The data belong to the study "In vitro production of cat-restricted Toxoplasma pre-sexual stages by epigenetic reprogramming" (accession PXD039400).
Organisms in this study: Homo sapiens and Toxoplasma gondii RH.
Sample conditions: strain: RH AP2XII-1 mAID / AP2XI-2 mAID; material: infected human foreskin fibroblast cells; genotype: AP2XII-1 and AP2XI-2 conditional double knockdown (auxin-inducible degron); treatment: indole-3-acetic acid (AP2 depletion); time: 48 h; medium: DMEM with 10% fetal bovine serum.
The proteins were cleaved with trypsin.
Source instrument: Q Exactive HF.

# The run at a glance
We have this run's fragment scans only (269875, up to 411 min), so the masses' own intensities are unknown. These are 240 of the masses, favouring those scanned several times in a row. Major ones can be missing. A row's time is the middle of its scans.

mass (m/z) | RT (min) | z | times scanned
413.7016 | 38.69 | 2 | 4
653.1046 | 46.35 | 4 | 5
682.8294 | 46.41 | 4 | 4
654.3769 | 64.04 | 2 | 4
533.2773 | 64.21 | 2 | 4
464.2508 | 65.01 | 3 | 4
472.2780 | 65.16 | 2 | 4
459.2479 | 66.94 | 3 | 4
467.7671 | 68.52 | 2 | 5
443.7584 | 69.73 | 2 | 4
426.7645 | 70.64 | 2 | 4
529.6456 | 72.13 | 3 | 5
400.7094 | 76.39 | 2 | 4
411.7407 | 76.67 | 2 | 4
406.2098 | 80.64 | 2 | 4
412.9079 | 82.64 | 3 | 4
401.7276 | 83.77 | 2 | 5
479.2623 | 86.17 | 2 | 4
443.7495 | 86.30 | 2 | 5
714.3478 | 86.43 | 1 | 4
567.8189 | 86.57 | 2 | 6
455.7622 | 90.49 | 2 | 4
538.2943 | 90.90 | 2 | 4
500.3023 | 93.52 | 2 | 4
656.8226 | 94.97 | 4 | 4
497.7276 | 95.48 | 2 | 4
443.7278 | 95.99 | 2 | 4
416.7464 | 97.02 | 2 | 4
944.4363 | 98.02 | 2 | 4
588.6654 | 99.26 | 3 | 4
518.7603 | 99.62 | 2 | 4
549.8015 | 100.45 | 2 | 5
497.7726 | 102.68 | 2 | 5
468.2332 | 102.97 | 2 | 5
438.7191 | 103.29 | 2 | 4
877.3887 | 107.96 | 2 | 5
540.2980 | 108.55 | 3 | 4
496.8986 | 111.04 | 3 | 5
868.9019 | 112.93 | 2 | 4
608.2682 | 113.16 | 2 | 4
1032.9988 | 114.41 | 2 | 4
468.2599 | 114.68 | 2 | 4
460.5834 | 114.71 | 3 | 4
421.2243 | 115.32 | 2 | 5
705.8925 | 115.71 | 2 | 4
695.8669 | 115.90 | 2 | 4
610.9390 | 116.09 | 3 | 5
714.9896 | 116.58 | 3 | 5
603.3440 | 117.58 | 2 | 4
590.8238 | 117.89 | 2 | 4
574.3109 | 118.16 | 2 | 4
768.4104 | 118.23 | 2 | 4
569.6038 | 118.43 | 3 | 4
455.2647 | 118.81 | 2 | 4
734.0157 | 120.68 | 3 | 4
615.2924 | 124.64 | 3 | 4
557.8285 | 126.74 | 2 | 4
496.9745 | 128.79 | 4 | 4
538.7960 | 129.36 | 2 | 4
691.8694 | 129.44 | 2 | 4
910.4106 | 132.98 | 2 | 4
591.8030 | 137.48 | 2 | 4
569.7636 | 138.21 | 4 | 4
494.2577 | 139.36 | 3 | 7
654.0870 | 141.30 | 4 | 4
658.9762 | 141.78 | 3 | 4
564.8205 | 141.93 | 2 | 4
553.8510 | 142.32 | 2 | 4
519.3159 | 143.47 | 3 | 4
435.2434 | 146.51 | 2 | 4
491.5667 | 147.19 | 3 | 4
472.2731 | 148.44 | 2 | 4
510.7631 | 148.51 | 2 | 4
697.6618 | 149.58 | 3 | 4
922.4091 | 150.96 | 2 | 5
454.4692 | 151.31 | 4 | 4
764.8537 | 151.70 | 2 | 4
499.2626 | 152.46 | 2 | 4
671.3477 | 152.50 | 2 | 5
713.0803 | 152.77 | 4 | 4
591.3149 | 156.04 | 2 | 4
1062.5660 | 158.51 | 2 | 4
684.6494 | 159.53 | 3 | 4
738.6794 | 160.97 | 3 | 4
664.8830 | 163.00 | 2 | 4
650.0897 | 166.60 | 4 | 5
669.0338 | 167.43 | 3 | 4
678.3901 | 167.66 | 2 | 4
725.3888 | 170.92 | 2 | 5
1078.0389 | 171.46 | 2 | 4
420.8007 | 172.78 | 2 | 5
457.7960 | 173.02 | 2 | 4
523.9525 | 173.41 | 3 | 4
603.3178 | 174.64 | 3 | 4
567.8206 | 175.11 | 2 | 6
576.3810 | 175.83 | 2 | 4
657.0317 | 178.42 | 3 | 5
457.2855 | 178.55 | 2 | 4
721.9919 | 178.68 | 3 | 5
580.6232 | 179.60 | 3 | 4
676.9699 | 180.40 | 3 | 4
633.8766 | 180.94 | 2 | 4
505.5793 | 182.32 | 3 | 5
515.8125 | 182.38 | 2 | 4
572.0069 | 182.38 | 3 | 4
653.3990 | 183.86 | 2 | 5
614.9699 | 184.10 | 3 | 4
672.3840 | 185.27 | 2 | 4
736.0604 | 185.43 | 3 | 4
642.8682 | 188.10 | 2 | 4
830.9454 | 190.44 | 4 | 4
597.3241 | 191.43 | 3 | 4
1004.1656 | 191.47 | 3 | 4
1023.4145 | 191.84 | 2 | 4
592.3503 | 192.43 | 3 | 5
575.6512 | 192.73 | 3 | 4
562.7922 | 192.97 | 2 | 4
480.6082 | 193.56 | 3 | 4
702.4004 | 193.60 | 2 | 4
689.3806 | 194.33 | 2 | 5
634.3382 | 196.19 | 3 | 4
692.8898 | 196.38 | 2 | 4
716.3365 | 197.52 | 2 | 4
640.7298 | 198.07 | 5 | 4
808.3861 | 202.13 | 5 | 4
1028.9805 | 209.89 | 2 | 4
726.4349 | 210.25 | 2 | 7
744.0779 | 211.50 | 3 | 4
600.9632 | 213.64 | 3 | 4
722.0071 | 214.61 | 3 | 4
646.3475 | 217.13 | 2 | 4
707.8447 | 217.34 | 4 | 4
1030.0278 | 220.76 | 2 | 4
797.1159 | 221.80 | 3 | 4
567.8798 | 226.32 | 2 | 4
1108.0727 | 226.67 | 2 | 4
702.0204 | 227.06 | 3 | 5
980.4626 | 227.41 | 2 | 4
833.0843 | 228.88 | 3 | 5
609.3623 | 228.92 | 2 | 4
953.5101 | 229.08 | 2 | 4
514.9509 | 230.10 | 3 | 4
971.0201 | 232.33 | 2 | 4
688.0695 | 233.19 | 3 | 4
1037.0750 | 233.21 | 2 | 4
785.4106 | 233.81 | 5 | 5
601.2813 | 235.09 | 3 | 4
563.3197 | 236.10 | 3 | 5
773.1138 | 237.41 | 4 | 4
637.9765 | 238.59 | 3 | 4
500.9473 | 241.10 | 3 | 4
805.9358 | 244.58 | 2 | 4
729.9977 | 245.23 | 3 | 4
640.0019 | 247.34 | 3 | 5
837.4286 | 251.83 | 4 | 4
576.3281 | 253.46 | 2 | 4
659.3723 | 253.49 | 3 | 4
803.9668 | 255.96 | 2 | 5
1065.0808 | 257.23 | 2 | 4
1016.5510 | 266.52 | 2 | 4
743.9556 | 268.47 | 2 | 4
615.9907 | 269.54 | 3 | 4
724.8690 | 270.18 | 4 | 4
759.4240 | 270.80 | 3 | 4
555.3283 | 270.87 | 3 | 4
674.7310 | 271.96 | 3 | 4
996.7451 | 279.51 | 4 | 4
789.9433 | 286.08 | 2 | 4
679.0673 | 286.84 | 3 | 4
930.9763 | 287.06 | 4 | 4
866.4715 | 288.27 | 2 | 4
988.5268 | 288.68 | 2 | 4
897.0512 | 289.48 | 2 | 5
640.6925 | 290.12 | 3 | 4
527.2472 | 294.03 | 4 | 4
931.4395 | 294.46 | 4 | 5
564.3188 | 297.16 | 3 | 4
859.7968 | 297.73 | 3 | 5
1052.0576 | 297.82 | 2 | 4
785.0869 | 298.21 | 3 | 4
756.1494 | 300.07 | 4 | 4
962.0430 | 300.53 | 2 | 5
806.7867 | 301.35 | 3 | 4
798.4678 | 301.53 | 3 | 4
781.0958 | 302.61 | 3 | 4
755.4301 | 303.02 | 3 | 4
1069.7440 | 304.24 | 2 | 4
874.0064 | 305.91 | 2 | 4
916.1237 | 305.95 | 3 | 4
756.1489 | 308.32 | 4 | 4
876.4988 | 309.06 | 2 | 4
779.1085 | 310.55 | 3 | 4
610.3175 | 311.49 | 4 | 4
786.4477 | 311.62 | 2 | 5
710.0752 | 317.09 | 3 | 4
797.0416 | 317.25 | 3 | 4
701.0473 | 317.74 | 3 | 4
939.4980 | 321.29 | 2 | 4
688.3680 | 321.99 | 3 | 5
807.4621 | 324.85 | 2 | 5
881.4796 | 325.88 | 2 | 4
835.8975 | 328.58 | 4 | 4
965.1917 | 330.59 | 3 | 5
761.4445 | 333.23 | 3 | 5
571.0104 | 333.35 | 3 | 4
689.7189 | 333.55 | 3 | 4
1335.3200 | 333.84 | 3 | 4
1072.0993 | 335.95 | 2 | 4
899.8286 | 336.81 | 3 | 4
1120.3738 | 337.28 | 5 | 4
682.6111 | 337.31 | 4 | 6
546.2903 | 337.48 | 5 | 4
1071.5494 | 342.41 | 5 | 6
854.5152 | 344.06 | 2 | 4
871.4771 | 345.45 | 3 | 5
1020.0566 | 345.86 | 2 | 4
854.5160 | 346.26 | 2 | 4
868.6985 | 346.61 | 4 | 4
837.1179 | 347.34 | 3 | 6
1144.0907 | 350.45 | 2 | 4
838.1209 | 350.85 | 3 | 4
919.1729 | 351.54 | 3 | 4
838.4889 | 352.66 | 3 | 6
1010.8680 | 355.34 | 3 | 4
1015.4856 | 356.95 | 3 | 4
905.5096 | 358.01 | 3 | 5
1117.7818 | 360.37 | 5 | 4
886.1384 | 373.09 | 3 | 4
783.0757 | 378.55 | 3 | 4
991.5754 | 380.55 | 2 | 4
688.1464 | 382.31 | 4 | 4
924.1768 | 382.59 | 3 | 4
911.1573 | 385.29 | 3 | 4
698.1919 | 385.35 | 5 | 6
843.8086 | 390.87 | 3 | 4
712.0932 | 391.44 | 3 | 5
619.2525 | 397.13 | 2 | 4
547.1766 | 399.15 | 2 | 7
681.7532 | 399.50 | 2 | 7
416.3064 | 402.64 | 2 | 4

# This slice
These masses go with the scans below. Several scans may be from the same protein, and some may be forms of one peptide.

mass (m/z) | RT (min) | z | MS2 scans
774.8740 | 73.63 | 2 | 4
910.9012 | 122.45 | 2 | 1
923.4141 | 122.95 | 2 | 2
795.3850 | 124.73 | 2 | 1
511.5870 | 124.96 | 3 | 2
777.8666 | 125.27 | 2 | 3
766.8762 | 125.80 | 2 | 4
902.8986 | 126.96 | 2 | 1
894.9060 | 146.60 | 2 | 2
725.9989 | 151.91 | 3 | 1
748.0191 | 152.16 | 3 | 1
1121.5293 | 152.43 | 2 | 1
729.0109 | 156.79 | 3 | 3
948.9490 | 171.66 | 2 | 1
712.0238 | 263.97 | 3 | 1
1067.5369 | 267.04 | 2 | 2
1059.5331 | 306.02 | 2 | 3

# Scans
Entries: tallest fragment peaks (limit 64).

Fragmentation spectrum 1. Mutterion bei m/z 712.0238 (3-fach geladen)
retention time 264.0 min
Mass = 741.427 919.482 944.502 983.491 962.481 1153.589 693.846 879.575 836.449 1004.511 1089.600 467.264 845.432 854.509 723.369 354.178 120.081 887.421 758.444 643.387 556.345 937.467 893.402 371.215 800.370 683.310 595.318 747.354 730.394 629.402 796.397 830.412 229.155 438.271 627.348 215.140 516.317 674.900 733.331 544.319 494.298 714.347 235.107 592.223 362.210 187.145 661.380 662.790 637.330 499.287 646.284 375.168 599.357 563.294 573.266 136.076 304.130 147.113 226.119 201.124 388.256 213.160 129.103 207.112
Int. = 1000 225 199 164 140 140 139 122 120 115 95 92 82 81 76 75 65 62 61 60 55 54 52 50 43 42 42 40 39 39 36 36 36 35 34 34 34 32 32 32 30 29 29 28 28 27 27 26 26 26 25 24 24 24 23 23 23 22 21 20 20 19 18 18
Putative peptide: FSSVFDINAGIM[+15.9949]LNDTFVK
Assignment confidence: 0.99
Source protein: Glyceraldehyde-3-phosphate dehydrogenase (TGVEG_289690, A0A125YJ41, Toxoplasma gondii)
What each peak is:
- 120.081: F immonium
- 129.103: y1-H2O
- 147.113: y1
- 207.112: a2
- 229.155: y2-NH3
- 235.107: b2
- 304.130: b3-H2O
- 494.298: y4
- 683.310: b6
- 723.369: y6
- 796.397: b7
- 836.449: y7
- 893.402: b8-NH3
- 983.491: y8
- 1089.600: y10-CH4SO
- 1153.589: y10

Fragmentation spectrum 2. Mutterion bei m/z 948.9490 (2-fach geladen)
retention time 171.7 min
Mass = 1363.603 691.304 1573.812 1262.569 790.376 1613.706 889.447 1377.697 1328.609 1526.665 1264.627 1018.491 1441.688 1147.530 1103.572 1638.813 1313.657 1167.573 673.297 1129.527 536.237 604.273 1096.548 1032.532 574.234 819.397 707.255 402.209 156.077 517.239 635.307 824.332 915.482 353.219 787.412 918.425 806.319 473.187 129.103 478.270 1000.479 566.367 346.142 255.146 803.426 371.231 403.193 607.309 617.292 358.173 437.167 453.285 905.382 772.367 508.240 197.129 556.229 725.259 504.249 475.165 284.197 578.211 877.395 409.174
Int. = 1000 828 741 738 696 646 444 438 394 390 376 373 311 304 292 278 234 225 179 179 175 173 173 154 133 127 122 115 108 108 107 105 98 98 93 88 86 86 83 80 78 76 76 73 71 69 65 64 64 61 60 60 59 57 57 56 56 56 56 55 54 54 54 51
Putative peptide: GIISYTDEEVVSSDFVH
Assignment confidence: 0.99
Source protein: Glyceraldehyde-3-phosphate dehydrogenase (TGVEG_289690, A0A125YJ41, Toxoplasma gondii)
What each peak is:
- 156.077: y1
- 255.146: y2
- 284.197: b3
- 353.219: b4-H2O
- 371.231: b4
- 402.209: y3
- 437.167: internal SSDF
- 473.187: internal DEEV
- 475.165: internal TDEE
- 517.239: y4
- 604.273: y5
- 673.297: y6-H2O
- 691.304: y6
- 772.367: y7-H2O
- 790.376: y7
- 889.447: y8
- 1000.479: y9-H2O
- 1018.491: y9
- 1129.527: y10-H2O
- 1147.530: y10
- 1262.569: y11
- 1363.603: y12
- 1526.665: y13
- 1613.706: y14

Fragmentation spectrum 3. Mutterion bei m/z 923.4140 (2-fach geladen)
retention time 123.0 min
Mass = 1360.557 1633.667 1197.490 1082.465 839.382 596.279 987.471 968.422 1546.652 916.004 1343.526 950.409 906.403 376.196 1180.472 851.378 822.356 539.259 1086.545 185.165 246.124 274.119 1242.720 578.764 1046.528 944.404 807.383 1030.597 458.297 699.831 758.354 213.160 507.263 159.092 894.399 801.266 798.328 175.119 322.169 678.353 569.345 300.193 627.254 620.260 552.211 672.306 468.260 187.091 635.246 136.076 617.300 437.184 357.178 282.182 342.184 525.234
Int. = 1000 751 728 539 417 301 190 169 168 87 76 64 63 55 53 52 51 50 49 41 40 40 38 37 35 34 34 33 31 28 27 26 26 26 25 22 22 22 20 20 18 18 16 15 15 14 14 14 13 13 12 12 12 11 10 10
Putative peptide: no reliable match

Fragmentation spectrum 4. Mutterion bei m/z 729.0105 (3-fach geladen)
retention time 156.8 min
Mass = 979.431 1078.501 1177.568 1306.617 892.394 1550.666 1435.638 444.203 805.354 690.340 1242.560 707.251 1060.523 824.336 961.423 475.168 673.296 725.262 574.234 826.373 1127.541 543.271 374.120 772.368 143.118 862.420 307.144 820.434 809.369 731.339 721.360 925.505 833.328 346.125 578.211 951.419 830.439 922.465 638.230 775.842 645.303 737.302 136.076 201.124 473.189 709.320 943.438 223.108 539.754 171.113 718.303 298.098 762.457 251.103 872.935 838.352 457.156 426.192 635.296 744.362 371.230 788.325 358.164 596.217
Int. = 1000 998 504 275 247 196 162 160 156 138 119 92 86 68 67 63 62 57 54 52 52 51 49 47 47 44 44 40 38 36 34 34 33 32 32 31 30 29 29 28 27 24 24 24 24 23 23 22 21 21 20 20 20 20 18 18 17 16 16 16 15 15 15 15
Against scan 2, the neutral mass is about 288.13 Da heavier. Shared peaks include scan 2's b4. Shifted by that mass: scan 2's y1 to 444.203 (y3 here), y2 to 543.271 (y4 here), y3 to 690.340 (y5 here), y5 to 892.394 (y7 here), y6 to 979.431 (y8 here).
Putative peptide: GIISYTDEEVVSSDFVHC[+57.0215]K
Assignment confidence: 0.99
Source protein: Glyceraldehyde-3-phosphate dehydrogenase (TGVEG_289690, A0A125YJ41, Toxoplasma gondii)
What each peak is:
- 136.076: Y immonium
- 143.118: a2
- 171.113: b2
- 201.124: internal IS
- 223.108: internal SY-CO
- 251.103: internal SY
- 298.098: internal HC[+57.0215]
- 307.144: y2
- 346.125: internal TDE
- 358.164: internal EEV
- 371.230: b4
- 374.120: internal DEE
- 426.192: y3-H2O
- 444.203: y3
- 473.189: internal DEEV
- 475.168: internal TDEE
- 539.754: y9²⁺
- 543.271: y4
- 645.303: y11-NH3²⁺
- 690.340: y5
- 709.320: y12-H2O²⁺
- 775.842: y13²⁺
- 826.373: y14²⁺
- 892.394: y7
- 951.419: y16²⁺
- 961.423: y8-H2O
- 979.431: y8
- 1078.501: y9
- 1177.568: y10
- 1306.617: y11
- 1435.638: y12
- 1550.666: y13

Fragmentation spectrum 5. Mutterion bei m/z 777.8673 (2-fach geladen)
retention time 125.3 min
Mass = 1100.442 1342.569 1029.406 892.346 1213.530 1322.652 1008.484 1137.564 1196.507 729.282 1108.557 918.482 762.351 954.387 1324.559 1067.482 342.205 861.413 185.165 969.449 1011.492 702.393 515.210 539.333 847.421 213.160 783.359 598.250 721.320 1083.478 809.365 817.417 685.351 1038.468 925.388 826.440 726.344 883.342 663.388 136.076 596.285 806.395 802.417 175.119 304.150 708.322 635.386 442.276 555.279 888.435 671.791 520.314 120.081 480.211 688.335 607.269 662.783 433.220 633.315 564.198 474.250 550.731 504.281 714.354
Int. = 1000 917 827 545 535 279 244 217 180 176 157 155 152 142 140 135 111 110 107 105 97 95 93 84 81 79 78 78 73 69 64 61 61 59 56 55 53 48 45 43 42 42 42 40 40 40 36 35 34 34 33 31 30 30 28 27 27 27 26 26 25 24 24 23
Putative peptide: LVELAHYMSVQDGA and a sodium ion in place of a proton (+21.982 Da), position not fixed by the fragments
Assignment confidence: 0.90
Source protein: Glyceraldehyde-3-phosphate dehydrogenase (TGVEG_289690, A0A125YJ41, Toxoplasma gondii)
What each peak is:
- 136.076: Y immonium
- 185.165: a2
- 213.160: b2
- 342.205: b3
- 515.210: y9²⁺
- 550.731: y10²⁺
- 598.250: y6
- 607.269: y11²⁺
- 635.386: a6
- 662.783: y12-H2O²⁺
- 663.388: b6
- 671.791: y12²⁺
- 721.320: y13²⁺
- 729.282: y7
- 826.440: b7
- 892.346: y8
- 1029.406: y9
- 1100.442: y10
- 1196.507: y11-NH3
- 1213.530: y11
- 1324.559: y12-H2O
- 1342.569: y12

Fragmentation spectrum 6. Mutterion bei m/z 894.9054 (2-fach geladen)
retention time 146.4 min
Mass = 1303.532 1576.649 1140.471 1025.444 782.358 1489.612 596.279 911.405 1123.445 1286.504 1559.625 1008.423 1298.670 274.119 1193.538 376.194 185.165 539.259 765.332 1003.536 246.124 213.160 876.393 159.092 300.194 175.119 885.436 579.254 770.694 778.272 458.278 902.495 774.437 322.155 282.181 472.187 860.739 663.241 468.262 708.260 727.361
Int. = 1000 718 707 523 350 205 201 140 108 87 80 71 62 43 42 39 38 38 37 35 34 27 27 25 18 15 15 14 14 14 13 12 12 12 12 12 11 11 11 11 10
Putative peptide: LVSWYDNEWGYSNR
Assignment confidence: 0.99
Source protein: Glyceraldehyde-3-phosphate dehydrogenase (TGVEG_289690, A0A125YJ41, Toxoplasma gondii)
What each peak is:
- 159.092: W immonium
- 175.119: y1
- 185.165: a2
- 213.160: b2
- 246.124: internal SW-CO
- 274.119: internal SW
- 282.181: b3-H2O
- 300.194: b3
- 376.194: y3
- 468.262: b4-H2O
- 539.259: y4
- 579.254: y5-NH3
- 596.279: y5
- 765.332: y6-NH3
- 782.358: y6
- 911.405: y7
- 1008.423: y8-NH3
- 1025.444: y8
- 1123.445: y9-NH3
- 1140.471: y9
- 1193.538: b9
- 1286.504: y10-NH3
- 1303.532: y10
- 1489.612: y11
- 1559.625: y12-NH3
- 1576.649: y12

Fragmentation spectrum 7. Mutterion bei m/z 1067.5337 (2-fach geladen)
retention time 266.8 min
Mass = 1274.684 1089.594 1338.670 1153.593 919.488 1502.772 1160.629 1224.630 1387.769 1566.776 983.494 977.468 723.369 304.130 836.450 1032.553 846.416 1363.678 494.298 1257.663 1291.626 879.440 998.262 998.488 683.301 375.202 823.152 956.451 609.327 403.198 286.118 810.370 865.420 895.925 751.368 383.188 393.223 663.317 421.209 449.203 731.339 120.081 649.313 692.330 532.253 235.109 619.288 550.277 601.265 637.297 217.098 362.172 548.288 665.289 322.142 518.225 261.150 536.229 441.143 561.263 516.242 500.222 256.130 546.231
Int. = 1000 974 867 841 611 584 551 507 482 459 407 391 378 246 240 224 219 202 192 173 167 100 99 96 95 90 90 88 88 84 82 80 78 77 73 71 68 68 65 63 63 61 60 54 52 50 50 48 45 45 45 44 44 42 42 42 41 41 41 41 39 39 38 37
Same neutral mass as scan 1, at another charge, but 3 min later. Recurring here: scan 1's b2, b6, y4, y6, y7, y8 and y10.
Putative peptide: FSSVFDINAGIM[+15.9949]LNDTFVK
Assignment confidence: 0.99
Source protein: Glyceraldehyde-3-phosphate dehydrogenase (TGVEG_289690, A0A125YJ41, Toxoplasma gondii)
What each peak is:
- 120.081: F immonium
- 217.098: b2-H2O
- 235.109: b2
- 304.130: b3-H2O
- 322.142: b3
- 362.172: internal VFD
- 403.198: b4-H2O
- 421.209: b4
- 449.203: internal SVFD
- 494.298: y4
- 550.277: b5-H2O
- 609.327: y5
- 665.289: b6-H2O
- 683.301: b6
- 723.369: y6
- 836.450: y7
- 919.488: y8-CH4SO
- 983.494: y8
- 1089.594: y10-CH4SO
- 1153.593: y10
- 1160.629: y11-CH4SO
- 1224.630: y11
- 1274.684: y12-CH4SO
- 1338.670: y12
- 1387.769: y13-CH4SO
- 1566.776: y14

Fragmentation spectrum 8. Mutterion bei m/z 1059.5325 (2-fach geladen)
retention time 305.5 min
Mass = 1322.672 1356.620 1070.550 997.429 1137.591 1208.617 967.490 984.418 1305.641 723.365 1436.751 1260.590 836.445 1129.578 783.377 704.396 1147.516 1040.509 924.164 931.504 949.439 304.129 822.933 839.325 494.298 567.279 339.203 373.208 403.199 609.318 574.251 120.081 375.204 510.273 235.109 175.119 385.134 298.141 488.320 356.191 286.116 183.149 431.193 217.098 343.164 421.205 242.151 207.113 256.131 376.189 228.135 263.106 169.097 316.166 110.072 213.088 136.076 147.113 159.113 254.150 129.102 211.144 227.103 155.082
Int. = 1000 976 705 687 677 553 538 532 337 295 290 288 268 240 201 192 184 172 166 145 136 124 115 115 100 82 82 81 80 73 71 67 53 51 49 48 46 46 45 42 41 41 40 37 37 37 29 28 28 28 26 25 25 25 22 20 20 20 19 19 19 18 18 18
Against scan 1, the neutral mass is about 16.00 Da lighter. Recurring here: that scan's b2, y1, y4, y6 and y7. Moved by the same mass: scan 1's y8 to 967.490, y10 to 1137.591.
Putative peptide: FSSVFDINAGIMLNDTFVK
Assignment confidence: 0.99
Source protein: Glyceraldehyde-3-phosphate dehydrogenase (TGVEG_289690, A0A125YJ41, Toxoplasma gondii)
What each peak is:
- 120.081: F immonium
- 129.102: y1-H2O
- 147.113: y1
- 207.113: a2
- 217.098: b2-H2O
- 228.135: internal IN
- 235.109: b2
- 242.151: internal AGI
- 304.129: b3-H2O
- 356.191: internal INAG
- 403.199: b4-H2O
- 421.205: b4
- 494.298: y4
- 609.318: y5
- 723.365: y6
- 836.445: y7
- 967.490: y8
- 1137.591: y10
- 1208.617: y11
- 1305.641: y12-NH3
- 1322.672: y12

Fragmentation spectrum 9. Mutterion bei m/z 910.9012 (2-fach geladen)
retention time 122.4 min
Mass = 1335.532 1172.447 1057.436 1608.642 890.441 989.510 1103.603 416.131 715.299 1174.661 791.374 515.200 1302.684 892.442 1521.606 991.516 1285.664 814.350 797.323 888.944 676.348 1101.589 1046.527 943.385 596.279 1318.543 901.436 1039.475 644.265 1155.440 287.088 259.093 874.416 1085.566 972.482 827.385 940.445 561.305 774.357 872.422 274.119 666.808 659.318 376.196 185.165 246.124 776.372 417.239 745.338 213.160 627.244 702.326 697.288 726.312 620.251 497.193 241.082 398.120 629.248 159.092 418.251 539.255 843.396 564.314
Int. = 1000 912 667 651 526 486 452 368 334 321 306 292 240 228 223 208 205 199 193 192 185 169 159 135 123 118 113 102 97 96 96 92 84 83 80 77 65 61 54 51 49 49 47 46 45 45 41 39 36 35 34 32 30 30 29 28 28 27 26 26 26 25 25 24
Against scan 6, the neutral mass is about 31.99 Da heavier. The peaks in common include scan 6's b2, y3, y4 and y5. Moved by the same mass: that scan's y6 to 814.350, y7 to 943.385, y8 to 1057.436, y10 to 1335.532, y11 to 1521.606.
Putative peptide: LVSWYDNEW[+31.9898]GYSNR
Assignment confidence: 0.90
Source protein: Glyceraldehyde-3-phosphate dehydrogenase (TGVEG_289690, A0A125YJ41, Toxoplasma gondii)
What each peak is:
- 159.092: W immonium
- 185.165: a2
- 213.160: b2
- 246.124: internal SW-CO
- 274.119: internal SW
- 376.196: y3
- 539.255: y4
- 596.279: y5
- 797.323: y6-NH3
- 814.350: y6
- 943.385: y7
- 1057.436: y8
- 1155.440: y9-NH3
- 1335.532: y10
- 1521.606: y11
- 1608.642: y12

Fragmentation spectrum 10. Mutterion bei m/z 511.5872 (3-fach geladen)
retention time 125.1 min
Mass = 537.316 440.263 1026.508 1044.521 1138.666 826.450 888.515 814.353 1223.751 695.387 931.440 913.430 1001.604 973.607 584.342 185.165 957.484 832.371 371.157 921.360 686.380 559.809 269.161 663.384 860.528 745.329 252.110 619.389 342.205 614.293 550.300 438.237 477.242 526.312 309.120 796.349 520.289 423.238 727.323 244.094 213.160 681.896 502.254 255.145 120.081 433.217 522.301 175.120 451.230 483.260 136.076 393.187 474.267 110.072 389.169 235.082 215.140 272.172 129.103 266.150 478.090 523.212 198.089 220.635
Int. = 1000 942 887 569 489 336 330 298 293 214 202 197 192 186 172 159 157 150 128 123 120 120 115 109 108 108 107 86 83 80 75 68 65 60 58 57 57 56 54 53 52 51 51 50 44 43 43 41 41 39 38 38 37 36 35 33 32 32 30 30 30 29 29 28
Against scan 5, this peptide measures about 21.98 Da lighter. The peaks in common include scan 5's b2, b3, b6 and b7.
Putative peptide: LVELAHYMSVQDGA
Assignment confidence: 0.90
Source protein: Glyceraldehyde-3-phosphate dehydrogenase (TGVEG_289690, A0A125YJ41, Toxoplasma gondii)
What each peak is:
- 110.072: H immonium
- 136.076: Y immonium
- 185.165: a2
- 213.160: b2
- 244.094: y3-H2O
- 342.205: b3
- 451.230: internal ELAH
- 663.384: b6
- 826.450: b7
- 957.484: b8
- 1026.508: b9-H2O
- 1044.521: b9

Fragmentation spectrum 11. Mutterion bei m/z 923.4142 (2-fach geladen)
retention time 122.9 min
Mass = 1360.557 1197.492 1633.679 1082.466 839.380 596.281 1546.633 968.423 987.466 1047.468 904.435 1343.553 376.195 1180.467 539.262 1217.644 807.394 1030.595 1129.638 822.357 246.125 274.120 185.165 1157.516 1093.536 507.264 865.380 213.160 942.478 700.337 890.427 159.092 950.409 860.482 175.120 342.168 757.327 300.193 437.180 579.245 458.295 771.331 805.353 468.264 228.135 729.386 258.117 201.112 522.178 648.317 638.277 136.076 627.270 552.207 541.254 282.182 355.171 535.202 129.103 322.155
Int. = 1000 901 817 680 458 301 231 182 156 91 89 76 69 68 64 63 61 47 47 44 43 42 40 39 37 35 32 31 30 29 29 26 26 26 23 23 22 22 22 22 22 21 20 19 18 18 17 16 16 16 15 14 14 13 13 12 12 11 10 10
Putative peptide: no reliable match

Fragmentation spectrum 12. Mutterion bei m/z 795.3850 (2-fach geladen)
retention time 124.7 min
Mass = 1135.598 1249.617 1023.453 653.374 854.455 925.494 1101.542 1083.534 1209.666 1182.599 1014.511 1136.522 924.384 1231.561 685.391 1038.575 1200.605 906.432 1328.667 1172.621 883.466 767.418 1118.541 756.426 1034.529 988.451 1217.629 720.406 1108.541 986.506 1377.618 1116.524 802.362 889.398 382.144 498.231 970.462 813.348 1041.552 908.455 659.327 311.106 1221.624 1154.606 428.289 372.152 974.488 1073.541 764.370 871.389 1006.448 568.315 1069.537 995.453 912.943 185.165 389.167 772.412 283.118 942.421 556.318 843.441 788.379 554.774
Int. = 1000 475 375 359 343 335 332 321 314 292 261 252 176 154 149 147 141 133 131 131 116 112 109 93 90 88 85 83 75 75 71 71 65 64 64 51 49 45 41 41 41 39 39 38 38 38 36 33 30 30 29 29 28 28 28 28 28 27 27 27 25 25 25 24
Compared with scan 10, this peptide measures about 57.02 Da heavier. Moved by the same mass: that scan's b6 to 720.406, b7 to 883.466, b8 to 1014.511, b9 to 1101.542.
Putative peptide: LVELAH[+57.0215]YMSVQDGA
Assignment confidence: 0.70
Runners-up: none of these - 0.30
Source protein: Glyceraldehyde-3-phosphate dehydrogenase (TGVEG_289690, A0A125YJ41, Toxoplasma gondii), if the peptide is right
What each peak is:
- 185.165: a2
- 372.152: y4-H2O
- 382.144: internal YMS
- 720.406: b6
- 883.466: b7
- 1014.511: b8
- 1073.541: a9
- 1083.534: b9-H2O
- 1101.542: b9
- 1172.621: a10
- 1182.599: b10-H2O
- 1200.605: b10
- 1328.667: b11
- 1377.618: y12

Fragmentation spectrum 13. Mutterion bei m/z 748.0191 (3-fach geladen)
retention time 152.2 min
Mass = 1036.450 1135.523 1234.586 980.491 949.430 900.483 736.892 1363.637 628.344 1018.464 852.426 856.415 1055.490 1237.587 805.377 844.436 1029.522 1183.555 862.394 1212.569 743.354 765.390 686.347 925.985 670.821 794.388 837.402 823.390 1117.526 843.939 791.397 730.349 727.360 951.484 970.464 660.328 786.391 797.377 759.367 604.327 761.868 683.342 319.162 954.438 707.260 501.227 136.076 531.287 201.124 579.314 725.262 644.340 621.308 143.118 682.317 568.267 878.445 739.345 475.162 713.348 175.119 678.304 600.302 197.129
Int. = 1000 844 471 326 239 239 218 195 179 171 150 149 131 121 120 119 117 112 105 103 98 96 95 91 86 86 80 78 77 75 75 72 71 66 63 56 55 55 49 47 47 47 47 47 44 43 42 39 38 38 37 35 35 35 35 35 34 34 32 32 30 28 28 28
Putative peptide: GIISYTDEEVVSSDFVH[+57.0215]C[+57.0215]K
Assignment confidence: 0.35
Runners-up: none of these - 0.65
Source protein: Glyceraldehyde-3-phosphate dehydrogenase (TGVEG_289690, A0A125YJ41, Toxoplasma gondii), if the peptide is right
What each peak is:
- 136.076: Y immonium
- 143.118: a2
- 201.124: internal IS
- 501.227: y3
- 568.267: y9²⁺
- 600.302: y4
- 682.317: y11²⁺
- 862.394: y6
- 949.430: y7
- 1036.450: y8
- 1117.526: y9-H2O
- 1135.523: y9
- 1234.586: y10
- 1363.637: y11

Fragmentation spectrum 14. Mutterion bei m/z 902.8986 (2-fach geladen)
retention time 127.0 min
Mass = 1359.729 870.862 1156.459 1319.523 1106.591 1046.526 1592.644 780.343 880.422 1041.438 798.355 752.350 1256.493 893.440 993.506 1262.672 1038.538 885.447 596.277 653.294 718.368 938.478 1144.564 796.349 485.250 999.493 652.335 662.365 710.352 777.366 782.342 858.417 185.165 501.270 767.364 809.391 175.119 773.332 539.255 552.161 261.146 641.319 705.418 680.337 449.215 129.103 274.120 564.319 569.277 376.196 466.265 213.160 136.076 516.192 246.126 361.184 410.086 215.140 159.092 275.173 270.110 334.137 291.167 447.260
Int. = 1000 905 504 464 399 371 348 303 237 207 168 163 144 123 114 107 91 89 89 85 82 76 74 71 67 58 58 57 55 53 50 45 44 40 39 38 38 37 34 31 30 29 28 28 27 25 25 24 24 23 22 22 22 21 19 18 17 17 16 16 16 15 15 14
Compared with scan 6, this peptide measures about 15.99 Da heavier. The peaks in common include that scan's b2, y1, y3, y4 and y5. Moved by the same mass: that scan's y6 to 798.355, y8 to 1041.438, y9 to 1156.459, y10 to 1319.523, y12 to 1592.644.
Putative peptide: LVSWYDNEW[+15.9949]GYSNR
Assignment confidence: 0.90
Source protein: Glyceraldehyde-3-phosphate dehydrogenase (TGVEG_289690, A0A125YJ41, Toxoplasma gondii)
What each peak is:
- 136.076: Y immonium
- 159.092: W immonium
- 175.119: y1
- 185.165: a2
- 213.160: b2
- 376.196: y3
- 539.255: y4
- 596.277: y5
- 780.343: y6-H2O
- 798.355: y6
- 1041.438: y8
- 1156.459: y9
- 1319.523: y10
- 1592.644: y12

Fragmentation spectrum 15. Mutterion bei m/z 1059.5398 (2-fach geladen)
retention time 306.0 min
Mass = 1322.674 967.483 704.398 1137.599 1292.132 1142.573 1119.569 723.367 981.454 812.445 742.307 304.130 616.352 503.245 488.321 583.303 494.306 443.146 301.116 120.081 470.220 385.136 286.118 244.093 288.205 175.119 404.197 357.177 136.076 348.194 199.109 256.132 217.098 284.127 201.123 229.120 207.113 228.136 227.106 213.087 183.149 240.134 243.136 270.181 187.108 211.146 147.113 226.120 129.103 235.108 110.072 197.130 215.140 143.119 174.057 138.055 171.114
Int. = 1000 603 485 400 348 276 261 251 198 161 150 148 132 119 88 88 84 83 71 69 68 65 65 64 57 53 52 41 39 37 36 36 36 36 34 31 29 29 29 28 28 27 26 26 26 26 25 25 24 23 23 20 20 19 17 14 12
The same precursor as scan 8. Shared peaks include scan 8's b2, y1, y6, y8, y10 and y12.
Putative peptide: FSSVFDINAGIMLNDTFVK
Assignment confidence: 0.90
Source protein: Glyceraldehyde-3-phosphate dehydrogenase (TGVEG_289690, A0A125YJ41, Toxoplasma gondii)
What each peak is:
- 120.081: F immonium
- 129.103: y1-H2O
- 143.119: internal GI-CO
- 147.113: y1
- 171.114: internal GI
- 187.108: internal SV
- 201.123: internal DI-CO
- 207.113: a2
- 217.098: b2-H2O
- 228.136: internal IN
- 229.120: internal DI
- 235.108: b2
- 304.130: b3-H2O
- 348.194: internal TFV
- 723.367: y6
- 967.483: y8
- 981.454: b9
- 1137.599: y10
- 1322.674: y12

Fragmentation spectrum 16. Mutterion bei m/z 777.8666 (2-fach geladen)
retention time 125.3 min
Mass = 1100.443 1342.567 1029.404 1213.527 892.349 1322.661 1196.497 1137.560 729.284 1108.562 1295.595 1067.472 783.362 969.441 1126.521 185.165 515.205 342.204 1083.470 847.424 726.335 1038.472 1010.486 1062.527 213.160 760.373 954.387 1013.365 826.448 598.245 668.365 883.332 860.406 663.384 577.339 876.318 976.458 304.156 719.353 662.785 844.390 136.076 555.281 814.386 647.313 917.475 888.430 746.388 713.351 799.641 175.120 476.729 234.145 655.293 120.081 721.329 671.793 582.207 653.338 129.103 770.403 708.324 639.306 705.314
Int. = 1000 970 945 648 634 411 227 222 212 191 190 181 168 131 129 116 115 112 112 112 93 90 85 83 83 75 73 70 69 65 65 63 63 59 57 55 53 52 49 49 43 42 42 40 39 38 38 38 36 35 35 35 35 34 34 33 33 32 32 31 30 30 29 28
The same precursor as scan 5 and at about the same time. The peaks in common include scan 5's y8, y9, y9²⁺, y10, y11, y12, y12²⁺ and y13²⁺.
Putative peptide: LVELAHYMSVQDGA, carrying a sodium ion in place of a proton (+21.982 Da) at an undetermined site
Assignment confidence: 0.90
Source protein: Glyceraldehyde-3-phosphate dehydrogenase (TGVEG_289690, A0A125YJ41, Toxoplasma gondii)
What each peak is:
- 136.076: Y immonium
- 185.165: a2
- 213.160: b2
- 342.204: b3
- 515.205: y9²⁺
- 598.245: y6
- 662.785: y12-H2O²⁺
- 663.384: b6
- 671.793: y12²⁺
- 721.329: y13²⁺
- 729.284: y7
- 826.448: b7
- 892.349: y8
- 1029.404: y9
- 1100.443: y10
- 1196.497: y11-NH3
- 1213.527: y11
- 1342.567: y12

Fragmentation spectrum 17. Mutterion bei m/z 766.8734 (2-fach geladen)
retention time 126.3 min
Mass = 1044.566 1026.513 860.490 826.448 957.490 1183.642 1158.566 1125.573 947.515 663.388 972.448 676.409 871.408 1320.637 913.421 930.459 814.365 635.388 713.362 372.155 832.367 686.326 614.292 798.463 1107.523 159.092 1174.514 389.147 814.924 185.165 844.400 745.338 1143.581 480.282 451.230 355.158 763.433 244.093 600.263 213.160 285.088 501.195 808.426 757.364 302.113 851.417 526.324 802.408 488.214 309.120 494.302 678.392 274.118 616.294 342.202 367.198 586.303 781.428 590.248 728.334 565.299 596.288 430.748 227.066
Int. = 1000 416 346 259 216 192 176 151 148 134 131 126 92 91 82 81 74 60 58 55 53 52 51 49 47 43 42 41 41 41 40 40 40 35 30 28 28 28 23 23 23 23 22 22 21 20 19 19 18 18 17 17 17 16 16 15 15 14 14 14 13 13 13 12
The same neutral mass as scan 10, at another charge. Shared peaks include that scan's b2, b3, b6, b7 and b8.
Putative peptide: LVELAHYMSVQDGA
Assignment confidence: 0.99
Source protein: Glyceraldehyde-3-phosphate dehydrogenase (TGVEG_289690, A0A125YJ41, Toxoplasma gondii)
What each peak is:
- 185.165: a2
- 213.160: b2
- 244.093: y3-H2O
- 342.202: b3
- 372.155: y4-H2O
- 451.230: internal ELAH
- 526.324: b5
- 635.388: a6
- 663.388: b6
- 826.448: b7
- 957.490: b8
- 1026.513: b9-H2O
- 1125.573: b10-H2O
- 1143.581: b10
- 1174.514: y11-NH3

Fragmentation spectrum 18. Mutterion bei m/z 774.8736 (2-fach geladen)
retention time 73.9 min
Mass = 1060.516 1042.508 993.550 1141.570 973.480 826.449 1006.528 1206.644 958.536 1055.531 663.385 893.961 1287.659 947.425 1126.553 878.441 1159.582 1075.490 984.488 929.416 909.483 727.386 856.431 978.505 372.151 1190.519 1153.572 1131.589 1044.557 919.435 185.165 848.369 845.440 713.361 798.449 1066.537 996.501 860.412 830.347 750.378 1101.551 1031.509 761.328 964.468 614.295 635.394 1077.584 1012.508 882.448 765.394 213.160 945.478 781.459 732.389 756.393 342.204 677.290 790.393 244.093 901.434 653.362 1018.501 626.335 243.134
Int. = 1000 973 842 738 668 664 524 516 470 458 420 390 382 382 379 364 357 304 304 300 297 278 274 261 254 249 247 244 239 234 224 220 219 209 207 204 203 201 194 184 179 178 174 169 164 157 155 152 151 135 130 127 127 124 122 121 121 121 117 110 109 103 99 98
Against scan 10, the neutral mass is about 15.99 Da heavier. Shared peaks include scan 10's b2, b3, b6 and b7. Moved by the same mass: scan 10's b8 to 973.480, b9 to 1060.516.
Putative peptide: LVELAHYM[+15.9949]SVQDGA
Assignment confidence: 0.99
Source protein: Glyceraldehyde-3-phosphate dehydrogenase (TGVEG_289690, A0A125YJ41, Toxoplasma gondii)
What each peak is:
- 185.165: a2
- 213.160: b2
- 244.093: y3-H2O
- 342.204: b3
- 372.151: y4-H2O
- 635.394: a6
- 663.385: b6
- 798.449: a7
- 826.449: b7
- 909.483: b8-CH4SO
- 973.480: b8
- 1042.508: b9-H2O
- 1060.516: b9
- 1131.589: a10
- 1141.570: b10-H2O
- 1159.582: b10
- 1190.519: y11-NH3
- 1287.659: b11

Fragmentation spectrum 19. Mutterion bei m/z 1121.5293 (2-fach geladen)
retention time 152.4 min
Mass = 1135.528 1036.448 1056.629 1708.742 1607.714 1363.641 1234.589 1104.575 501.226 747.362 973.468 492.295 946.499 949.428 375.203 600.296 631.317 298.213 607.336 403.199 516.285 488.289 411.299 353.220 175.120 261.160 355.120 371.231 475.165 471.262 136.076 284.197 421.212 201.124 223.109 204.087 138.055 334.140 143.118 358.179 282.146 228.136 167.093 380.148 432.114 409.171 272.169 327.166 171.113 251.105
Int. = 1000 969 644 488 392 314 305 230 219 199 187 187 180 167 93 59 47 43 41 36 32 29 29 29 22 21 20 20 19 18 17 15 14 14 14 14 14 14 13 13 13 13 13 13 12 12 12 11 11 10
Against scan 4, this peptide measures about 57.03 Da heavier. Recurring here: scan 4's b2 and b4. Shifted by that mass: that scan's y3 to 501.226, y4 to 600.296, y5 to 747.362, y7 to 949.428, y8 to 1036.448.
Putative peptide: GIISYTDEEVVSSDFVH[+57.0215]C[+57.0215]K
Assignment confidence: 0.70
Runners-up: none of these - 0.30
Source protein: Glyceraldehyde-3-phosphate dehydrogenase (TGVEG_289690, A0A125YJ41, Toxoplasma gondii), if the peptide is right
What each peak is:
- 136.076: Y immonium
- 143.118: a2
- 171.113: b2
- 201.124: internal IS
- 223.109: internal SY-CO
- 251.105: internal SY
- 284.197: b3
- 353.220: b4-H2O
- 355.120: internal H[+57.0215]C[+57.0215]
- 371.231: b4
- 380.148: internal YTD
- 501.226: y3
- 516.285: b5-H2O
- 600.296: y4
- 747.362: y5
- 949.428: y7
- 1036.448: y8
- 1135.528: y9
- 1234.589: y10
- 1363.641: y11
- 1607.714: y13
- 1708.742: y14

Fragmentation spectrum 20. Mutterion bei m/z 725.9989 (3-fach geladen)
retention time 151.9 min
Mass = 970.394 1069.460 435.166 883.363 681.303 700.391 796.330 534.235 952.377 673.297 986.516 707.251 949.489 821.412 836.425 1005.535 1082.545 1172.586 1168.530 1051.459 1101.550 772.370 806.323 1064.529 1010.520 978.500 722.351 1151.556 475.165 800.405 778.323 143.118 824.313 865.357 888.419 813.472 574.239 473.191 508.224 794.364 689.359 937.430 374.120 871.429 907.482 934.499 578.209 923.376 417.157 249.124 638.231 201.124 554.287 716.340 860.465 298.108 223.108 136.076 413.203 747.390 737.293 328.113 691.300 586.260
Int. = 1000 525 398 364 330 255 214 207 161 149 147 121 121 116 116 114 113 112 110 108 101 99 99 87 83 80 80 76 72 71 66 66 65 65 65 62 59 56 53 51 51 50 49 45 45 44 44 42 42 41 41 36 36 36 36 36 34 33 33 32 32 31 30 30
Putative peptide: GIISYTDEEVVSSDFVHC[+47.9847]K
Assignment confidence: 0.35
Runners-up: none of these - 0.65
Source protein: Glyceraldehyde-3-phosphate dehydrogenase (TGVEG_289690, A0A125YJ41, Toxoplasma gondii), if the peptide is right
What each peak is:
- 136.076: Y immonium
- 143.118: a2
- 201.124: internal IS
- 298.108: y2
- 374.120: internal DEE
- 417.157: y3-H2O
- 435.166: y3
- 473.191: internal DEEV
- 475.165: internal TDEE
- 534.235: y4
- 681.303: y5
- 778.323: y6-H2O
- 796.330: y6
- 865.357: y7-H2O
- 883.363: y7
- 952.377: y8-H2O
- 970.394: y8
- 1051.459: y9-H2O
- 1069.460: y9
- 1168.530: y10

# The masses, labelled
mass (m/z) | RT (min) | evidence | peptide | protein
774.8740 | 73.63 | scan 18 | LVELAHYM[+15.9949]SVQDGA | Glyceraldehyde-3-phosphate dehydrogenase (A0A125YJ41)
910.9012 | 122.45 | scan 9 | LVSWYDNEW[+31.9898]GYSNR | Glyceraldehyde-3-phosphate dehydrogenase (A0A125YJ41)
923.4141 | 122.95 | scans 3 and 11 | unassigned | -
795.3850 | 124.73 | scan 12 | LVELAH[+57.0215]YMSVQDGA (uncertain) | Glyceraldehyde-3-phosphate dehydrogenase (A0A125YJ41), if the peptide is right
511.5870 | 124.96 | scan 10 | LVELAHYMSVQDGA | Glyceraldehyde-3-phosphate dehydrogenase (A0A125YJ41)
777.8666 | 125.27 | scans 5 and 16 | LVELAHYMSVQDGA + a sodium ion in place of a proton (+21.982 Da) (site open) | Glyceraldehyde-3-phosphate dehydrogenase (A0A125YJ41)
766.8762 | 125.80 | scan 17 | LVELAHYMSVQDGA | Glyceraldehyde-3-phosphate dehydrogenase (A0A125YJ41)
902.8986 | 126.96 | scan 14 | LVSWYDNEW[+15.9949]GYSNR | Glyceraldehyde-3-phosphate dehydrogenase (A0A125YJ41)
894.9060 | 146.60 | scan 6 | LVSWYDNEWGYSNR | Glyceraldehyde-3-phosphate dehydrogenase (A0A125YJ41)
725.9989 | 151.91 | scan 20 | GIISYTDEEVVSSDFVHC[+47.9847]K (only a guess) | Glyceraldehyde-3-phosphate dehydrogenase (A0A125YJ41), if the peptide is right
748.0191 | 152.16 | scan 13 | GIISYTDEEVVSSDFVH[+57.0215]C[+57.0215]K (only a guess) | Glyceraldehyde-3-phosphate dehydrogenase (A0A125YJ41), if the peptide is right
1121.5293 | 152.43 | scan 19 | GIISYTDEEVVSSDFVH[+57.0215]C[+57.0215]K (uncertain) | Glyceraldehyde-3-phosphate dehydrogenase (A0A125YJ41), if the peptide is right
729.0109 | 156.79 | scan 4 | GIISYTDEEVVSSDFVHC[+57.0215]K | Glyceraldehyde-3-phosphate dehydrogenase (A0A125YJ41)
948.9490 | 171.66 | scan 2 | GIISYTDEEVVSSDFVH | Glyceraldehyde-3-phosphate dehydrogenase (A0A125YJ41)
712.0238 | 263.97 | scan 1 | FSSVFDINAGIM[+15.9949]LNDTFVK | Glyceraldehyde-3-phosphate dehydrogenase (A0A125YJ41)
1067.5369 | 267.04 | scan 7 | FSSVFDINAGIM[+15.9949]LNDTFVK | Glyceraldehyde-3-phosphate dehydrogenase (A0A125YJ41)
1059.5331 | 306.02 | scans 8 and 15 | FSSVFDINAGIMLNDTFVK | Glyceraldehyde-3-phosphate dehydrogenase (A0A125YJ41)

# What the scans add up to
- Scans 1, 2, 4, 5, 6, 7, 8, 9, 10, 14, 15, 16, 17 and 18: 5 peptides of Glyceraldehyde-3-phosphate dehydrogenase (TGVEG_289690, A0A125YJ41, Toxoplasma gondii). These scans cover residues 424-489 of its 489 residues. Scans 12, 13, 19 and 20 may belong here too.